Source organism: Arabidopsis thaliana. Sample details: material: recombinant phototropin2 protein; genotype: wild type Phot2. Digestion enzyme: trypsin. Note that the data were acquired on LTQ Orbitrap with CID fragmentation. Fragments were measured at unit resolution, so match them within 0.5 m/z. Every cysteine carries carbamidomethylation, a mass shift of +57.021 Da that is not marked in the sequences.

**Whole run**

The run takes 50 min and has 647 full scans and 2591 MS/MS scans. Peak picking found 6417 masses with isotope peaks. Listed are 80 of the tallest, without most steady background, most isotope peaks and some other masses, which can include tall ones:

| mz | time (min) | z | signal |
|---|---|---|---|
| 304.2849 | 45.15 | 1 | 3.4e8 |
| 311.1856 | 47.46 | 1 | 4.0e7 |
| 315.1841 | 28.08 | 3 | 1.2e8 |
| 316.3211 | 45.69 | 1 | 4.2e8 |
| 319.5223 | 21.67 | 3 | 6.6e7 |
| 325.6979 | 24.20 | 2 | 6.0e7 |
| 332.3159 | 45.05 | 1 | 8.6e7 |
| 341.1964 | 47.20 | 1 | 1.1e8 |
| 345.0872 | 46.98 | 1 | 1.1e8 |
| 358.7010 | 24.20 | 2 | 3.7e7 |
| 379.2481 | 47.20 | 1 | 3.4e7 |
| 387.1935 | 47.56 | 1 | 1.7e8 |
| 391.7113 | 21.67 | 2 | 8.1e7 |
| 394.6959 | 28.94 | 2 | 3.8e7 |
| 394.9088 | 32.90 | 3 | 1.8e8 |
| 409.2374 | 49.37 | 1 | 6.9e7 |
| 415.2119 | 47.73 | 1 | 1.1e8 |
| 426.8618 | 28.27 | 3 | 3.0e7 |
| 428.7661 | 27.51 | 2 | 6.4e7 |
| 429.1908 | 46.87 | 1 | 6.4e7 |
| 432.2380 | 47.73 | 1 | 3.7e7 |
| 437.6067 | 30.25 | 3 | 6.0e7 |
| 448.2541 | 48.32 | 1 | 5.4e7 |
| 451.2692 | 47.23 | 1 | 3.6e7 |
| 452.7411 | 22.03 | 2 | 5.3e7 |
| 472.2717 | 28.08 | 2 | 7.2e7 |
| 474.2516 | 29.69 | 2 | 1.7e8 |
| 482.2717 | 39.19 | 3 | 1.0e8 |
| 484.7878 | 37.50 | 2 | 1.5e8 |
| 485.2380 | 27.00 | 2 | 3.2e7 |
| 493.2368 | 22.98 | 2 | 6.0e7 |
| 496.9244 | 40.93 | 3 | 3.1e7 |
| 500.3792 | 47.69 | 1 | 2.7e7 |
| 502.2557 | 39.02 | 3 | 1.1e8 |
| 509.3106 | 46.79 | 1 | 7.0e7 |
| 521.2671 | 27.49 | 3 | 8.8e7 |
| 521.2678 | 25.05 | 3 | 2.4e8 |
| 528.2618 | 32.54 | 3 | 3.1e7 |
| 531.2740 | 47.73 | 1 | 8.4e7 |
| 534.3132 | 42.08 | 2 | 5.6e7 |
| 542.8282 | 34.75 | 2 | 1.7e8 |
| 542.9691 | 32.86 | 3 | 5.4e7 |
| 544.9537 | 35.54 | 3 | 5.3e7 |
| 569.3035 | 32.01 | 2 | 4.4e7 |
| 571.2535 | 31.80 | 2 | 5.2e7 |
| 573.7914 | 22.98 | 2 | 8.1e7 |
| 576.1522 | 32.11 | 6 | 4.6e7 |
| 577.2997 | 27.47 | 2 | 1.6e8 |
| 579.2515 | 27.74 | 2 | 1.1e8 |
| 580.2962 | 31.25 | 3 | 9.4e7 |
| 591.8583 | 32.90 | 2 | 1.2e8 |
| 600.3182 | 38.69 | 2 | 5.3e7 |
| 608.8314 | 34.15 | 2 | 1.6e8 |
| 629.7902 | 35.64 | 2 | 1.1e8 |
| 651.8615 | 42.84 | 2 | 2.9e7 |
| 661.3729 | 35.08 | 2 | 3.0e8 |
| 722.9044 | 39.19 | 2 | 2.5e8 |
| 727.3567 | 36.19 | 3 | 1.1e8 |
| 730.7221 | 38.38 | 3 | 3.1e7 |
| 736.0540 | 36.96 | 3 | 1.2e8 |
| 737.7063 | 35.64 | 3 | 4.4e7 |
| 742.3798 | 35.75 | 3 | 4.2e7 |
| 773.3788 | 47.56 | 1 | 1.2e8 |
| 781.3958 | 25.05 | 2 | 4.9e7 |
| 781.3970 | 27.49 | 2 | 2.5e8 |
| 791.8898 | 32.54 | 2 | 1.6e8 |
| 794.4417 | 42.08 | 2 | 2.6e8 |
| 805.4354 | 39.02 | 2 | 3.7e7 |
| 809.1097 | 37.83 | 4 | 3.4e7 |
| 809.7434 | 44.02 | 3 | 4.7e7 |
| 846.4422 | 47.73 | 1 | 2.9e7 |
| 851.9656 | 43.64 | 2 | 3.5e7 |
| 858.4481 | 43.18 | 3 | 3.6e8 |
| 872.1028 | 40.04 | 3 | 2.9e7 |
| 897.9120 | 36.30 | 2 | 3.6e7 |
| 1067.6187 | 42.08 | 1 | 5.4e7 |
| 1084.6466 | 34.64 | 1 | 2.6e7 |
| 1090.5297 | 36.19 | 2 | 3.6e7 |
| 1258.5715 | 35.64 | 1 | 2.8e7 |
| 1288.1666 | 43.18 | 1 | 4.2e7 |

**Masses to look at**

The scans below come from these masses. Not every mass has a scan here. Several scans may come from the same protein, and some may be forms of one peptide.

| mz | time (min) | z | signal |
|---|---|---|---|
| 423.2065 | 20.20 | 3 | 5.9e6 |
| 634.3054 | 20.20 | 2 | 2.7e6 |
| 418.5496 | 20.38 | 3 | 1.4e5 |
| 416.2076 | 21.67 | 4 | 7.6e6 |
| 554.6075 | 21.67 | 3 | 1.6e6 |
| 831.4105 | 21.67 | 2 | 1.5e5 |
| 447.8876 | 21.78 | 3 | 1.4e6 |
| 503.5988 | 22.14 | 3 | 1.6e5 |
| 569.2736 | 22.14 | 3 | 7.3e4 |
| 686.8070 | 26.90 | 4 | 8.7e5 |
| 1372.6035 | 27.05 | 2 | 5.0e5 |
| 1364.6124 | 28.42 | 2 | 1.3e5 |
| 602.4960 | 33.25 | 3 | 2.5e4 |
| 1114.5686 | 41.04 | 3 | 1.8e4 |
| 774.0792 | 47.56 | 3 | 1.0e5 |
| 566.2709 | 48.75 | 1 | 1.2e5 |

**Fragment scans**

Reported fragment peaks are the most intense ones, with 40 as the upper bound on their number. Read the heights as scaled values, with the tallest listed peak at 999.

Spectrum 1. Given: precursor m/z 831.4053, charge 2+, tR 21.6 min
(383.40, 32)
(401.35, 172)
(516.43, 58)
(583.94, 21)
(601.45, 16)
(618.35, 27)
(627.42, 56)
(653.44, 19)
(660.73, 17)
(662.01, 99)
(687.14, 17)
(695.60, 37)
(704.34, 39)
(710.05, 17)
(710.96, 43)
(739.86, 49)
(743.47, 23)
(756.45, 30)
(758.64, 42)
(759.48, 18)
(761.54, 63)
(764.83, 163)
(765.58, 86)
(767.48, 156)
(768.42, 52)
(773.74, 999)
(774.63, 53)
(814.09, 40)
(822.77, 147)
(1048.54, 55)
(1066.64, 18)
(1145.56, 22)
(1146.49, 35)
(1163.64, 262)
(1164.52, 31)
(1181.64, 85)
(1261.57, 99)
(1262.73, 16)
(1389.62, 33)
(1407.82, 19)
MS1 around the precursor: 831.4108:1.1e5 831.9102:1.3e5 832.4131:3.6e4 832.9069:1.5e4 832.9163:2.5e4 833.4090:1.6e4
Leading candidate: LKSS(+79.97)NNRHEDLLR
Confidence in the match: fair, 70%
Other candidates: LKS(+79.97)SNNRHEDLLR (speculative, 30%)
The peaks do not settle the modification site.
Source protein: Phototropin-2 (PHOT2, P93025)
Assigned peaks, taking the likeliest candidate: y3 401.35 | y4 516.43 | y9²⁺ 583.94 | y11²⁺ 710.96 | b9 1146.49 | b10 1261.57 | y5-H2O 627.42 | y6-NH3 765.58 | y10-H3PO4²⁺ 618.35 | y11-H3PO4²⁺ 662.01 | b9-H3PO4 1048.54 | b10-H3PO4 1163.64 | b12-H3PO4 1389.62 | b12-H3PO4²⁺ 695.60 | parent-H2O²⁺ 822.77 | b10-H3PO4 13C 1164.52 | b10 13C 1262.73

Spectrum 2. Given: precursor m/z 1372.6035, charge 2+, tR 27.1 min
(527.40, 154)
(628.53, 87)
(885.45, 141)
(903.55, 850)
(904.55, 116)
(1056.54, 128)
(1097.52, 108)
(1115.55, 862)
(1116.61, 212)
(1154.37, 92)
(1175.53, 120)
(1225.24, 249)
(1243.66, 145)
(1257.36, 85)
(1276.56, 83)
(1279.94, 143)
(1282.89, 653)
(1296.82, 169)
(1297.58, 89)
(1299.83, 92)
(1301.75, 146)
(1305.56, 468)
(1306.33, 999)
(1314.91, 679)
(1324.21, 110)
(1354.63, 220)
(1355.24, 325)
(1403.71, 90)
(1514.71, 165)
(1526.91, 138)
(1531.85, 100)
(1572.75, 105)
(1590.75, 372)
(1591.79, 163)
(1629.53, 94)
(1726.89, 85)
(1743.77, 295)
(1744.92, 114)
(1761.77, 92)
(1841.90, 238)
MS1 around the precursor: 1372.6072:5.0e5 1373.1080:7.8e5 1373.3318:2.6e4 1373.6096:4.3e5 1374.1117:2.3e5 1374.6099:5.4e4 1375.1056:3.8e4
Leading candidate: S(+79.97)QVQESVSNDTM(+15.99)VKPDSSTTPTPGR
Confidence in the match: tentative, 50%
Other candidates: SQVQESVS(+79.97)NDTM(+15.99)VKPDSSTTPTPGR (speculative, 20%); SQVQES(+79.97)VSNDTM(+15.99)VKPDSSTTPTPGR (speculative, 15%)
The peaks do not settle the modification site.
Source protein: Phototropin-2 (PHOT2, P93025)
Assigned peaks, taking the likeliest candidate: y5 527.40 | y6 628.53 | y9 903.55 | y11 1115.55 | y12 1243.66 | y15 1590.75 | y22²⁺ 1175.53 | y23²⁺ 1225.24 | b10 1154.37 | b15 1726.89 | b16 1841.90 | b23²⁺ 1257.36 | y9-H2O 885.45 | y11-H2O 1097.52 | y15-H2O 1572.75 | b10-H3PO4 1056.54 | b13-H3PO4 1403.71 | b14-H3PO4 1531.85 | b16-H3PO4 1743.77 | y9 13C 904.55 | y11 13C 1116.61 | y15 13C 1591.79 | b16-H3PO4 13C 1744.92

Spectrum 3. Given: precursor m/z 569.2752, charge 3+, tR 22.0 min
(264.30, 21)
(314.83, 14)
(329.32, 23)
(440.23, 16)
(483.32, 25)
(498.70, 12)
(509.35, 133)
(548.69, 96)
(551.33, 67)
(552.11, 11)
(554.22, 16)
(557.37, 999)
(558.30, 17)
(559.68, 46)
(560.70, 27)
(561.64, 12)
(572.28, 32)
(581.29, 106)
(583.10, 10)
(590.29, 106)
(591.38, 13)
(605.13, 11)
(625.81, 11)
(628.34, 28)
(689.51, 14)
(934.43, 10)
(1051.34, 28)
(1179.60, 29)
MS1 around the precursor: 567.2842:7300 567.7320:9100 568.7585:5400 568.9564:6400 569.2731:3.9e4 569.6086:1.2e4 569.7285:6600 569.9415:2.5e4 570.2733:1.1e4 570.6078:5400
Leading candidate: DTM(+15.99)VKPDSSTTPTPGR
Confidence in the match: fair, 65%
Source protein: Phototropin-2 (PHOT2, P93025), if the peptide is right
Assigned peaks: y3 329.32 | y5²⁺ 264.30 | y6 628.34 | b11 1179.60 | b11²⁺ 590.29 | y5-H2O 509.35 | b11-H2O²⁺ 581.29

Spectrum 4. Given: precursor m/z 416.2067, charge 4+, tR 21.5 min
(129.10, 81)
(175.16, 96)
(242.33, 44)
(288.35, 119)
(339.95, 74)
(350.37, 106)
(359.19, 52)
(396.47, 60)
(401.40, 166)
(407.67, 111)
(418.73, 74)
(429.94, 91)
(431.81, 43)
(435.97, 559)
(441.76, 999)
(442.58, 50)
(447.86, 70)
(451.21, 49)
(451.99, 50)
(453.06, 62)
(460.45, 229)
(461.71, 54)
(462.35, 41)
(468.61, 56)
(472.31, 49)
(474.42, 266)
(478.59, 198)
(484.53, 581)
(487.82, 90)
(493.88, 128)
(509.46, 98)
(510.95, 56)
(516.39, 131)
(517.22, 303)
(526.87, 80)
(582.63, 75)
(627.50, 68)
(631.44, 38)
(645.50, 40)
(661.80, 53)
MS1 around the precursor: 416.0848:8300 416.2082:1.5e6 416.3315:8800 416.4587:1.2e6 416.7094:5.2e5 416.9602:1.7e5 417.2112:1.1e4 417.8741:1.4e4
Leading candidate: LKS(+79.97)SNNRHEDLLR
Confidence in the match: fair, 70%
Other candidates: LKSS(+79.97)NNRHEDLLR (speculative, 25%)
The peaks do not settle the modification site.
Source protein: Phototropin-2 (PHOT2, P93025)
Assigned peaks, taking the likeliest candidate: y1 175.16 | y2 288.35 | y3 401.40 | y4 516.39 | y5 645.50 | y8²⁺ 526.87 | y11³⁺ 474.42 | y12³⁺ 517.22 | b2 242.33 | b8²⁺ 509.46 | b10²⁺ 631.44 | y11-H3PO4³⁺ 441.76 | y12-H3PO4³⁺ 484.53 | b8-H3PO4²⁺ 460.45 | b10-H3PO4²⁺ 582.63

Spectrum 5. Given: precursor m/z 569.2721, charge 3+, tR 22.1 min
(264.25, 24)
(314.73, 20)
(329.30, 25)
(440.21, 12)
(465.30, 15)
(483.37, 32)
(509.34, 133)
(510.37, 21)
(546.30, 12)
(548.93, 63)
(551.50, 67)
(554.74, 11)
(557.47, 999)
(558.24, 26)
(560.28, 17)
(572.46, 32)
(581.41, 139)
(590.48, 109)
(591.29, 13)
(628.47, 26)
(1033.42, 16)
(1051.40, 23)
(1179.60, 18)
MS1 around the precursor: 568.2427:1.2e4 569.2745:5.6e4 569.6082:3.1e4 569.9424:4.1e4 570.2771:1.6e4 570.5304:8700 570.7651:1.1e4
Leading candidate: DTM(+15.99)VKPDSSTTPTPGR
Confidence in the match: good, 90%
Source protein: Phototropin-2 (PHOT2, P93025)
Assigned peaks: y3 329.30 | y5²⁺ 264.25 | y6 628.47 | b11 1179.60 | b11²⁺ 590.48 | y5-H2O 509.34 | b11-H2O²⁺ 581.41

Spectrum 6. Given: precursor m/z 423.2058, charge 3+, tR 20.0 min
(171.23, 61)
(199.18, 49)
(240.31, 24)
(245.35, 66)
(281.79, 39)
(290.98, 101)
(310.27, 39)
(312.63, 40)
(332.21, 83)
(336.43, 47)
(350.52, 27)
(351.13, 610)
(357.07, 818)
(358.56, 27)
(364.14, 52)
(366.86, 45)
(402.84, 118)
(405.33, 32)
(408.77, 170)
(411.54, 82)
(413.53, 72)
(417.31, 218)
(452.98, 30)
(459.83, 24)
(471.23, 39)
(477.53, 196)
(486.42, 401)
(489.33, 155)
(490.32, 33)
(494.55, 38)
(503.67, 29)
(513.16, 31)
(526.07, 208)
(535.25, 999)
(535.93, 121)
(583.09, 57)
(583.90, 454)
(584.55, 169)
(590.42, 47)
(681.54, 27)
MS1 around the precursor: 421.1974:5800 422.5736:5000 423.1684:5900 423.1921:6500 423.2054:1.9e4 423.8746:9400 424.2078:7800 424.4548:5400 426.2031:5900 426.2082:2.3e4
Leading candidate: TPGRVS(+79.97)TPTGSK
Confidence in the match: fair, 70%
Other candidates: TPGRVST(+79.97)PTGSK (speculative, 10%)
The peaks do not settle the modification site.
Source protein: Phototropin-2 (PHOT2, P93025), if the peptide is right
Assigned peaks, taking the likeliest candidate: y5 489.33 | y6 590.42 | y10²⁺ 535.25 | y11²⁺ 583.90 | b2 199.18 | y5-H2O 471.23 | y10-H3PO4²⁺ 486.42 | b7-H3PO4 681.54 | a2 171.23 | b6-H3PO4²⁺ or y3 290.98 | y11-H3PO4³⁺ or y10³⁺ 357.07 | parent-H2O³⁺ 417.31 | y5 13C 490.32

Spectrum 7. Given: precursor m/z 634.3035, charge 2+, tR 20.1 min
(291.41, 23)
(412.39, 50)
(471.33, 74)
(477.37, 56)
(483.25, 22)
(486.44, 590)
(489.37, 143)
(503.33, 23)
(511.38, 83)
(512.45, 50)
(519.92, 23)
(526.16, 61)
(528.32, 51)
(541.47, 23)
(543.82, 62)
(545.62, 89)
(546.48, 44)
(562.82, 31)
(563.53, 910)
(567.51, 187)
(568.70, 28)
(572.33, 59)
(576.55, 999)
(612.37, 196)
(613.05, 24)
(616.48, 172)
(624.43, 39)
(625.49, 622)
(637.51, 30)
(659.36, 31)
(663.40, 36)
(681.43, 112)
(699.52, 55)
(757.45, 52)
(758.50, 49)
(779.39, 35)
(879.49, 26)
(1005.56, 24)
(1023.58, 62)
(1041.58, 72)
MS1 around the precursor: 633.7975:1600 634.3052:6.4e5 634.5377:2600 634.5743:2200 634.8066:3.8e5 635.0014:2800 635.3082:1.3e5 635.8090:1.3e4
Leading candidate: unassigned

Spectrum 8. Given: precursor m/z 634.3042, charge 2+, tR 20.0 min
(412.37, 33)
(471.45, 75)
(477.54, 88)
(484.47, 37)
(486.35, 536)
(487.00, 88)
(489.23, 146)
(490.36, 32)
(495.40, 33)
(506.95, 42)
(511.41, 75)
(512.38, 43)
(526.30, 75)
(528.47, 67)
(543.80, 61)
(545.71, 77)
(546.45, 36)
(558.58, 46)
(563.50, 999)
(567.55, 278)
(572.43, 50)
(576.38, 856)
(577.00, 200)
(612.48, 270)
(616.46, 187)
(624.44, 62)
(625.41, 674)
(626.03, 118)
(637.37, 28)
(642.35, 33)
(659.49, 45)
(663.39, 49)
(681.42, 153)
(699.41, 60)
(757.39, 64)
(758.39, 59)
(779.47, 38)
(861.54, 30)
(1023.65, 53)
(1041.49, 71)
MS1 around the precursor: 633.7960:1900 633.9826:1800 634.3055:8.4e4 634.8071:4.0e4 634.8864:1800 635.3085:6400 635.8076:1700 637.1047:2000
Leading candidate: unassigned

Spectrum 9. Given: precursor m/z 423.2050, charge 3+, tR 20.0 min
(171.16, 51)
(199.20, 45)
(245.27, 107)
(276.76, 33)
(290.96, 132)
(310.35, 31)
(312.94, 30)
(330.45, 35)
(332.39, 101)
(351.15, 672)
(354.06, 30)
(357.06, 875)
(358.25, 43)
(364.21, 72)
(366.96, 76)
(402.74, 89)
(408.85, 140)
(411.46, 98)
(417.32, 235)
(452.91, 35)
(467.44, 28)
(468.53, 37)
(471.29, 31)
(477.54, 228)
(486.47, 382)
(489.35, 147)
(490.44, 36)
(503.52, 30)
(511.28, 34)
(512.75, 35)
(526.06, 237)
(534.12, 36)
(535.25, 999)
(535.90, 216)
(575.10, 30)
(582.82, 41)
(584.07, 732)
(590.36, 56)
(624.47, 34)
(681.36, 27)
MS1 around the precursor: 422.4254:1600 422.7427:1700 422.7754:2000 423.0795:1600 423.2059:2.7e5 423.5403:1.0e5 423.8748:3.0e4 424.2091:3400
Leading candidate: TPGRVS(+79.97)TPTGSK
Confidence in the match: good, 90%
Other candidates: TPGRVST(+79.97)PTGSK (speculative, 5%)
The peaks do not settle the modification site.
Source protein: Phototropin-2 (PHOT2, P93025)
Assigned peaks, taking the likeliest candidate: y5 489.35 | y5²⁺ 245.27 | y6 590.36 | y10²⁺ 535.25 | y11²⁺ 584.07 | b2 199.20 | b5 511.28 | y5-H2O 471.29 | y10-H3PO4²⁺ 486.47 | b6-H3PO4²⁺ 290.96 | b7-H3PO4 681.36 | a2 171.16 | y11-H3PO4³⁺ or y10³⁺ 357.06 | parent-H2O³⁺ 417.32 | y5 13C 490.44

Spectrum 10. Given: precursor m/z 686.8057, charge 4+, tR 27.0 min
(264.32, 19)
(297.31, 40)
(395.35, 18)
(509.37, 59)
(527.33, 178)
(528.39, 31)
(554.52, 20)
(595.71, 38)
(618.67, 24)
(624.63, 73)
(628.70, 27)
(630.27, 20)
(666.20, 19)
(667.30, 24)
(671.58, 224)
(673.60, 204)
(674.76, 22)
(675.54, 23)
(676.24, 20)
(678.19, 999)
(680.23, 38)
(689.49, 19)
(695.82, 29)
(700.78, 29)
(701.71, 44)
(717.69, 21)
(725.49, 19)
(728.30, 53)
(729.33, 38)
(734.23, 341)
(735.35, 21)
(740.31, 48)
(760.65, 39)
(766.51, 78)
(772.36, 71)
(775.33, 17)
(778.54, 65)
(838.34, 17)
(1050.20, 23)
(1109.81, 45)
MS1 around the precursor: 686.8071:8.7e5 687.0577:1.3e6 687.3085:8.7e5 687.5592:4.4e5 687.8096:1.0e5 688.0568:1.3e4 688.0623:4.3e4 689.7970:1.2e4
Leading candidate: S(+79.97)QVQESVSNDTM(+15.99)VKPDSSTTPTPGR
Confidence in the match: tentative, 55%
Other candidates: SQVQES(+79.97)VSNDTM(+15.99)VKPDSSTTPTPGR (speculative, 10%); S(+79.97)QVQESVSNDTMVKP(+15.99)DSSTTPTPGR (speculative, 5%)
The peaks do not settle the modification site.
Source protein: Phototropin-2 (PHOT2, P93025), if the peptide is right
Assigned peaks, taking the likeliest candidate: y5 527.33 | y13²⁺ 671.58 | b7 838.34 | b12²⁺ 701.71 | y5-H2O 509.37 | b3-H3PO4 297.31 | b7-H3PO4 740.31 | b14-H3PO4²⁺ 766.51 | y5 13C 528.39

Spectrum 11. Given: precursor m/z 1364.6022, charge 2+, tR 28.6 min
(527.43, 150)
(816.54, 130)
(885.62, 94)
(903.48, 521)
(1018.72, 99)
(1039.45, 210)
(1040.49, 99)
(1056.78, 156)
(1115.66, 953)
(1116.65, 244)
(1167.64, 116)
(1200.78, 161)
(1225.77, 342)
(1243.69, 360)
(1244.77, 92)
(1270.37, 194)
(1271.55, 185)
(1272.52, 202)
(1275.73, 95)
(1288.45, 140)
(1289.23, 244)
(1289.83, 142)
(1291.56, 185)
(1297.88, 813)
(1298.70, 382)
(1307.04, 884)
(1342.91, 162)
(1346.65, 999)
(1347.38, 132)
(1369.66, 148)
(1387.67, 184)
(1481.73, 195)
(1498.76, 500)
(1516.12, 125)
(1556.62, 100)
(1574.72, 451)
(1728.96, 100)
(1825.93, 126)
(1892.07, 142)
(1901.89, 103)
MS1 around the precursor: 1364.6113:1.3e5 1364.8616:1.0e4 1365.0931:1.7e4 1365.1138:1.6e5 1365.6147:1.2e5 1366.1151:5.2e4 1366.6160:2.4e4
Leading candidate: S(+79.97)QVQESVSNDTMVKPDSSTTPTPGR
Confidence in the match: tentative, 50%
Other candidates: SQVQESVS(+79.97)NDTMVKPDSSTTPTPGR (speculative, 25%); SQVQES(+79.97)VSNDTMVKPDSSTTPTPGR (speculative, 20%)
The peaks do not settle the modification site.
Source protein: Phototropin-2 (PHOT2, P93025)
Assigned peaks, taking the likeliest candidate: y5 527.43 | y8 816.54 | y9 903.48 | y10 1018.72 | y11 1115.66 | y12 1243.69 | y13 1342.91 | y15 1574.72 | y22²⁺ 1167.64 | b9 1039.45 | b16 1825.93 | y9-H2O 885.62 | b12-H3PO4 1288.45 | b12-NH3 1369.66 | b13-H3PO4 1387.67 | b18-H3PO4 1901.89 | b9 13C 1040.49 | y11 13C 1116.65 | y12 13C 1244.77

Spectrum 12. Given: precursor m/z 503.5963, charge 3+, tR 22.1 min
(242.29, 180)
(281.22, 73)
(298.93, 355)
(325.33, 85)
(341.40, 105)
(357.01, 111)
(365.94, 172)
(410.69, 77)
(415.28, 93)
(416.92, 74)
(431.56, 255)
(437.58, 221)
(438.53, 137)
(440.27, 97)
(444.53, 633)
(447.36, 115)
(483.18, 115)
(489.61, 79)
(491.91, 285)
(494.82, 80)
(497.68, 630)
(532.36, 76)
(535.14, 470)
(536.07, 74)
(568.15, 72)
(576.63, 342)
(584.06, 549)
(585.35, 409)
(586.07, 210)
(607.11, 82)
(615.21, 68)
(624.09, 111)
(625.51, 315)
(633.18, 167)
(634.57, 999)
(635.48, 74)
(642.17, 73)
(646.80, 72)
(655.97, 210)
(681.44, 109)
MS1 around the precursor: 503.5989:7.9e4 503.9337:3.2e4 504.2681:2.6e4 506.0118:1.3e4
Leading candidate: TPGRVS(+79.97)TPTGSKLK
Confidence in the match: speculative, 30%
Other candidates: TPGRVST(+79.97)PTGSKLK (speculative, 20%); T(+79.97)PGRVSTPTGSKLK (speculative, 5%)
The peaks do not settle the modification site.
Source protein: Phototropin-2 (PHOT2, P93025), if the peptide is right
Assigned peaks, taking the likeliest candidate: y5 532.36 | y7²⁺ 365.94 | y12²⁺ 655.97 | b12²⁺ 625.51 | y12-H3PO4²⁺ 607.11 | y12-H2O²⁺ 646.80 | b7-H3PO4²⁺ 341.40 | b9-H3PO4²⁺ 440.27 | b12-H3PO4²⁺ 576.63 | b13-H3PO4²⁺ or y6 633.18 | parent-H2O³⁺ 497.68

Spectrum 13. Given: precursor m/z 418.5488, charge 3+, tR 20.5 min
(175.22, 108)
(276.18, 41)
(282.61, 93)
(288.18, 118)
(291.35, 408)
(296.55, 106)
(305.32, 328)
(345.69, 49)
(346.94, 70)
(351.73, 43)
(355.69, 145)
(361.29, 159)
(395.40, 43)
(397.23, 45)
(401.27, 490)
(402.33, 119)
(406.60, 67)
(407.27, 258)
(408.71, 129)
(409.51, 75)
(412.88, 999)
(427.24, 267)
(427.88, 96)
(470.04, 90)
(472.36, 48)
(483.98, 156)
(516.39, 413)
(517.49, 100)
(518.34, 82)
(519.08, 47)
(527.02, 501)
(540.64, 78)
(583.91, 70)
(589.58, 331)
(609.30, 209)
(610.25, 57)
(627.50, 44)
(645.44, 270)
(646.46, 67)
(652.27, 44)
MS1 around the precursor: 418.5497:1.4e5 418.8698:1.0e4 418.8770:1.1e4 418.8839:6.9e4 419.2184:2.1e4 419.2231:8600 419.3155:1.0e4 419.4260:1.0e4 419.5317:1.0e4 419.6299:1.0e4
Leading candidate: SNNRHEDLLR
Confidence in the match: firm, 99%
Source protein: Phototropin-2 (PHOT2, P93025)
Assigned peaks: y1 175.22 | y3 401.27 | y4 516.39 | y5 645.44 | y7²⁺ 470.04 | y8²⁺ 527.02 | y9²⁺ 583.91 | b4 472.36 | b5 609.30 | b5²⁺ 305.32 | b7²⁺ 427.24 | b8²⁺ 483.98 | y2 or a3 288.18 | parent-H2O³⁺ 412.88 | y3 13C 402.33 | y4 13C 517.49 | b5 13C 610.25 | y5 13C 646.46

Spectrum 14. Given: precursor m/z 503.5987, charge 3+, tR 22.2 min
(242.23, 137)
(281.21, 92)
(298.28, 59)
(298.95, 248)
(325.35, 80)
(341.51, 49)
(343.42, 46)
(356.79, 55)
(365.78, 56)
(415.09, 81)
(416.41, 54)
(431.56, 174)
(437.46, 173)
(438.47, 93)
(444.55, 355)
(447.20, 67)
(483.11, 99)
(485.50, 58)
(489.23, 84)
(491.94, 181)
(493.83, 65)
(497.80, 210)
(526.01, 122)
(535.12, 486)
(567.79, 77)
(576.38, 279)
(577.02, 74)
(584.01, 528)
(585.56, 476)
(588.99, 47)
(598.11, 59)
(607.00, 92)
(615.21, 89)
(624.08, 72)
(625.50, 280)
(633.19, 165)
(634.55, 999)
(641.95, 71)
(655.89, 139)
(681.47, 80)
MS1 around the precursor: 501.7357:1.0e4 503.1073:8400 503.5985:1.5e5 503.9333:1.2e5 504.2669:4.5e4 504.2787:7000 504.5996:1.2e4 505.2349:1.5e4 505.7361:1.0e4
Leading candidate: TPGRVST(+79.97)PTGSKLK
Confidence in the match: tentative, 45%
Other candidates: TPGRVS(+79.97)TPTGSKLK (tentative, 40%)
The peaks do not settle the modification site.
Source protein: Phototropin-2 (PHOT2, P93025)
Assigned peaks, taking the likeliest candidate: y7²⁺ 365.78 | y12²⁺ 655.89 | b9²⁺ 489.23 | b12²⁺ 625.50 | y2-H2O 242.23 | y12-H3PO4²⁺ 607.00 | b7-H3PO4 681.47 | b7-H3PO4²⁺ 341.51 | b12-H3PO4²⁺ 576.38 | b13-H3PO4²⁺ or y6 633.19 | parent-H2O³⁺ 497.80

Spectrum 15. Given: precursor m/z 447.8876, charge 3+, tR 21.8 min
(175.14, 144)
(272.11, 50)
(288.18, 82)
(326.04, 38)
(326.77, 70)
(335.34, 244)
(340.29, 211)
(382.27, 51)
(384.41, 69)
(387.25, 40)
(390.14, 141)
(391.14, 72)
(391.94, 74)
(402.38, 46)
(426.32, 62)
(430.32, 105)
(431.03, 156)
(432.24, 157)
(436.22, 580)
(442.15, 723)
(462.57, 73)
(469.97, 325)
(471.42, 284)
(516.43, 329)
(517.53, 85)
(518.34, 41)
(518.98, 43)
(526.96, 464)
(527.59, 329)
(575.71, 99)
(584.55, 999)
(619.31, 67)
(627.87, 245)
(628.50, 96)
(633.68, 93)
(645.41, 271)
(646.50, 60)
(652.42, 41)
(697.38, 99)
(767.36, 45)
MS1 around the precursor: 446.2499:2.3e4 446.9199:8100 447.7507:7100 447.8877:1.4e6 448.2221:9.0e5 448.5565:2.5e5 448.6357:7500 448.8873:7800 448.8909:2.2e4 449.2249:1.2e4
Against scan 13, the neutral mass is about 88.02 Da heavier. Recurring here: that scan's y4, y5, y7²⁺ and y8²⁺. Shifted by that mass, divided by the ion's charge: scan 13's b5 to 697.38 (b6 here), b7²⁺ to 471.42 (b8²⁺ here), y9²⁺ to 627.87 (y10²⁺ here).
Leading candidate: SSN(+0.98)NRHEDLLR
Confidence in the match: good, 90%
Other candidates: SSNN(+0.98)RHEDLLR (speculative, 5%)
The peaks do not settle the modification site.
Source protein: Phototropin-2 (PHOT2, P93025)
Assigned peaks, taking the likeliest candidate: y2 288.18 | y4 516.43 | y5 645.41 | y6²⁺ 391.94 | y7²⁺ 469.97 | y8²⁺ 526.96 | y10²⁺ 627.87 | b6 697.38 | b8²⁺ 471.42 | b4-NH3 387.25 | b6-H2O²⁺ 340.29 | y1 or b2 175.14 | y9³⁺ or b10³⁺ 390.14 | y9²⁺ or b10²⁺ 584.55 | parent-H2O³⁺ 442.15 | y4 13C 517.53 | y5 13C 646.50

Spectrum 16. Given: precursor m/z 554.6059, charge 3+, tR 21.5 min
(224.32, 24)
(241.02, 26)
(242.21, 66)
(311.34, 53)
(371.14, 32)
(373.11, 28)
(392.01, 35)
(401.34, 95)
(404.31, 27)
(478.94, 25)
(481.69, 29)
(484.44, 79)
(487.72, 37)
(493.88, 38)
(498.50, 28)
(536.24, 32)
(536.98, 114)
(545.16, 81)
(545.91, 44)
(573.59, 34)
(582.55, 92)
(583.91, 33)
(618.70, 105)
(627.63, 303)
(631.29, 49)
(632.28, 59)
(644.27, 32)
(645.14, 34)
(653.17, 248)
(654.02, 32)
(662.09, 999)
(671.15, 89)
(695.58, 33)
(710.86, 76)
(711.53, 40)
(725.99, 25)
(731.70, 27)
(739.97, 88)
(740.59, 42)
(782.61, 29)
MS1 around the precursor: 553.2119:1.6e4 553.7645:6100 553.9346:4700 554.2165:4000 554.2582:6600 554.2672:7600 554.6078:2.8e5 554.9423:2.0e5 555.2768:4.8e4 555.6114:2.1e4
Against scan 13, this peptide measures about 408.17 Da heavier. The peaks in common include scan 13's y3 and y9²⁺. Moved by the same mass, divided by the ion's charge: scan 13's b7²⁺ to 631.29 (b10²⁺ here).
Leading candidate: LKS(+79.97)SNNRHEDLLR
Confidence in the match: fair, 75%
Other candidates: LKSS(+79.97)NNRHEDLLR (speculative, 20%)
The peaks do not settle the modification site.
Source protein: Phototropin-2 (PHOT2, P93025)
Assigned peaks, taking the likeliest candidate: y3 401.34 | y9²⁺ 583.91 | y10²⁺ 627.63 | y11²⁺ 710.86 | b2 242.21 | b10²⁺ 631.29 | y11-H3PO4²⁺ 662.09 | y12-H3PO4²⁺ 725.99 | b3-H3PO4 311.34 | b10-H3PO4²⁺ 582.55 | b12-H3PO4²⁺ 695.58 | y10-H2O²⁺ or y10-NH3²⁺ 618.70

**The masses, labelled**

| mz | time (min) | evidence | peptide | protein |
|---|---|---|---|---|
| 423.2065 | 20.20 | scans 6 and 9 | TPGRVS(+79.97)TPTGSK (site uncertain) | PHOT2 |
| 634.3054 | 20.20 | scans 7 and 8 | unknown | - |
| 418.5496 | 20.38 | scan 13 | SNNRHEDLLR | PHOT2 |
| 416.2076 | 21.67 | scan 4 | LKS(+79.97)SNNRHEDLLR (site uncertain) | PHOT2 |
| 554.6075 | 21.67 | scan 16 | LKS(+79.97)SNNRHEDLLR (site uncertain) | PHOT2 |
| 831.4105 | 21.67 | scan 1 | LKSS(+79.97)NNRHEDLLR (site uncertain) | PHOT2 |
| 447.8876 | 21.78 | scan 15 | SSN(+0.98)NRHEDLLR (site uncertain) | PHOT2 |
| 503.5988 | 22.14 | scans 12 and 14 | TPGRVST(+79.97)PTGSKLK (site uncertain) | PHOT2 |
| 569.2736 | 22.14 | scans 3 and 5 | DTM(+15.99)VKPDSSTTPTPGR | PHOT2 |
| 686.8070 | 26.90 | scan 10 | S(+79.97)QVQESVSNDTM(+15.99)VKPDSSTTPTPGR (uncertain) | PHOT2, if the peptide is right |
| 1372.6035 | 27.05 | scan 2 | S(+79.97)QVQESVSNDTM(+15.99)VKPDSSTTPTPGR (site uncertain) | PHOT2 |
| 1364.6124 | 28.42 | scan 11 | S(+79.97)QVQESVSNDTMVKPDSSTTPTPGR (site uncertain) | PHOT2 |
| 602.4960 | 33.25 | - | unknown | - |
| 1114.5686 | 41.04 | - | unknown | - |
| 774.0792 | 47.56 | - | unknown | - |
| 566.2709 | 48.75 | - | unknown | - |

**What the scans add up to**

- Scans 1, 2, 4, 5, 9, 11, 13, 14, 15 and 16: 7 peptides of Phototropin-2 (PHOT2, P93025). These scans cover residues 284-308 and 322-346 of its 915 residues. Scans 3, 6, 10 and 12 may belong here too.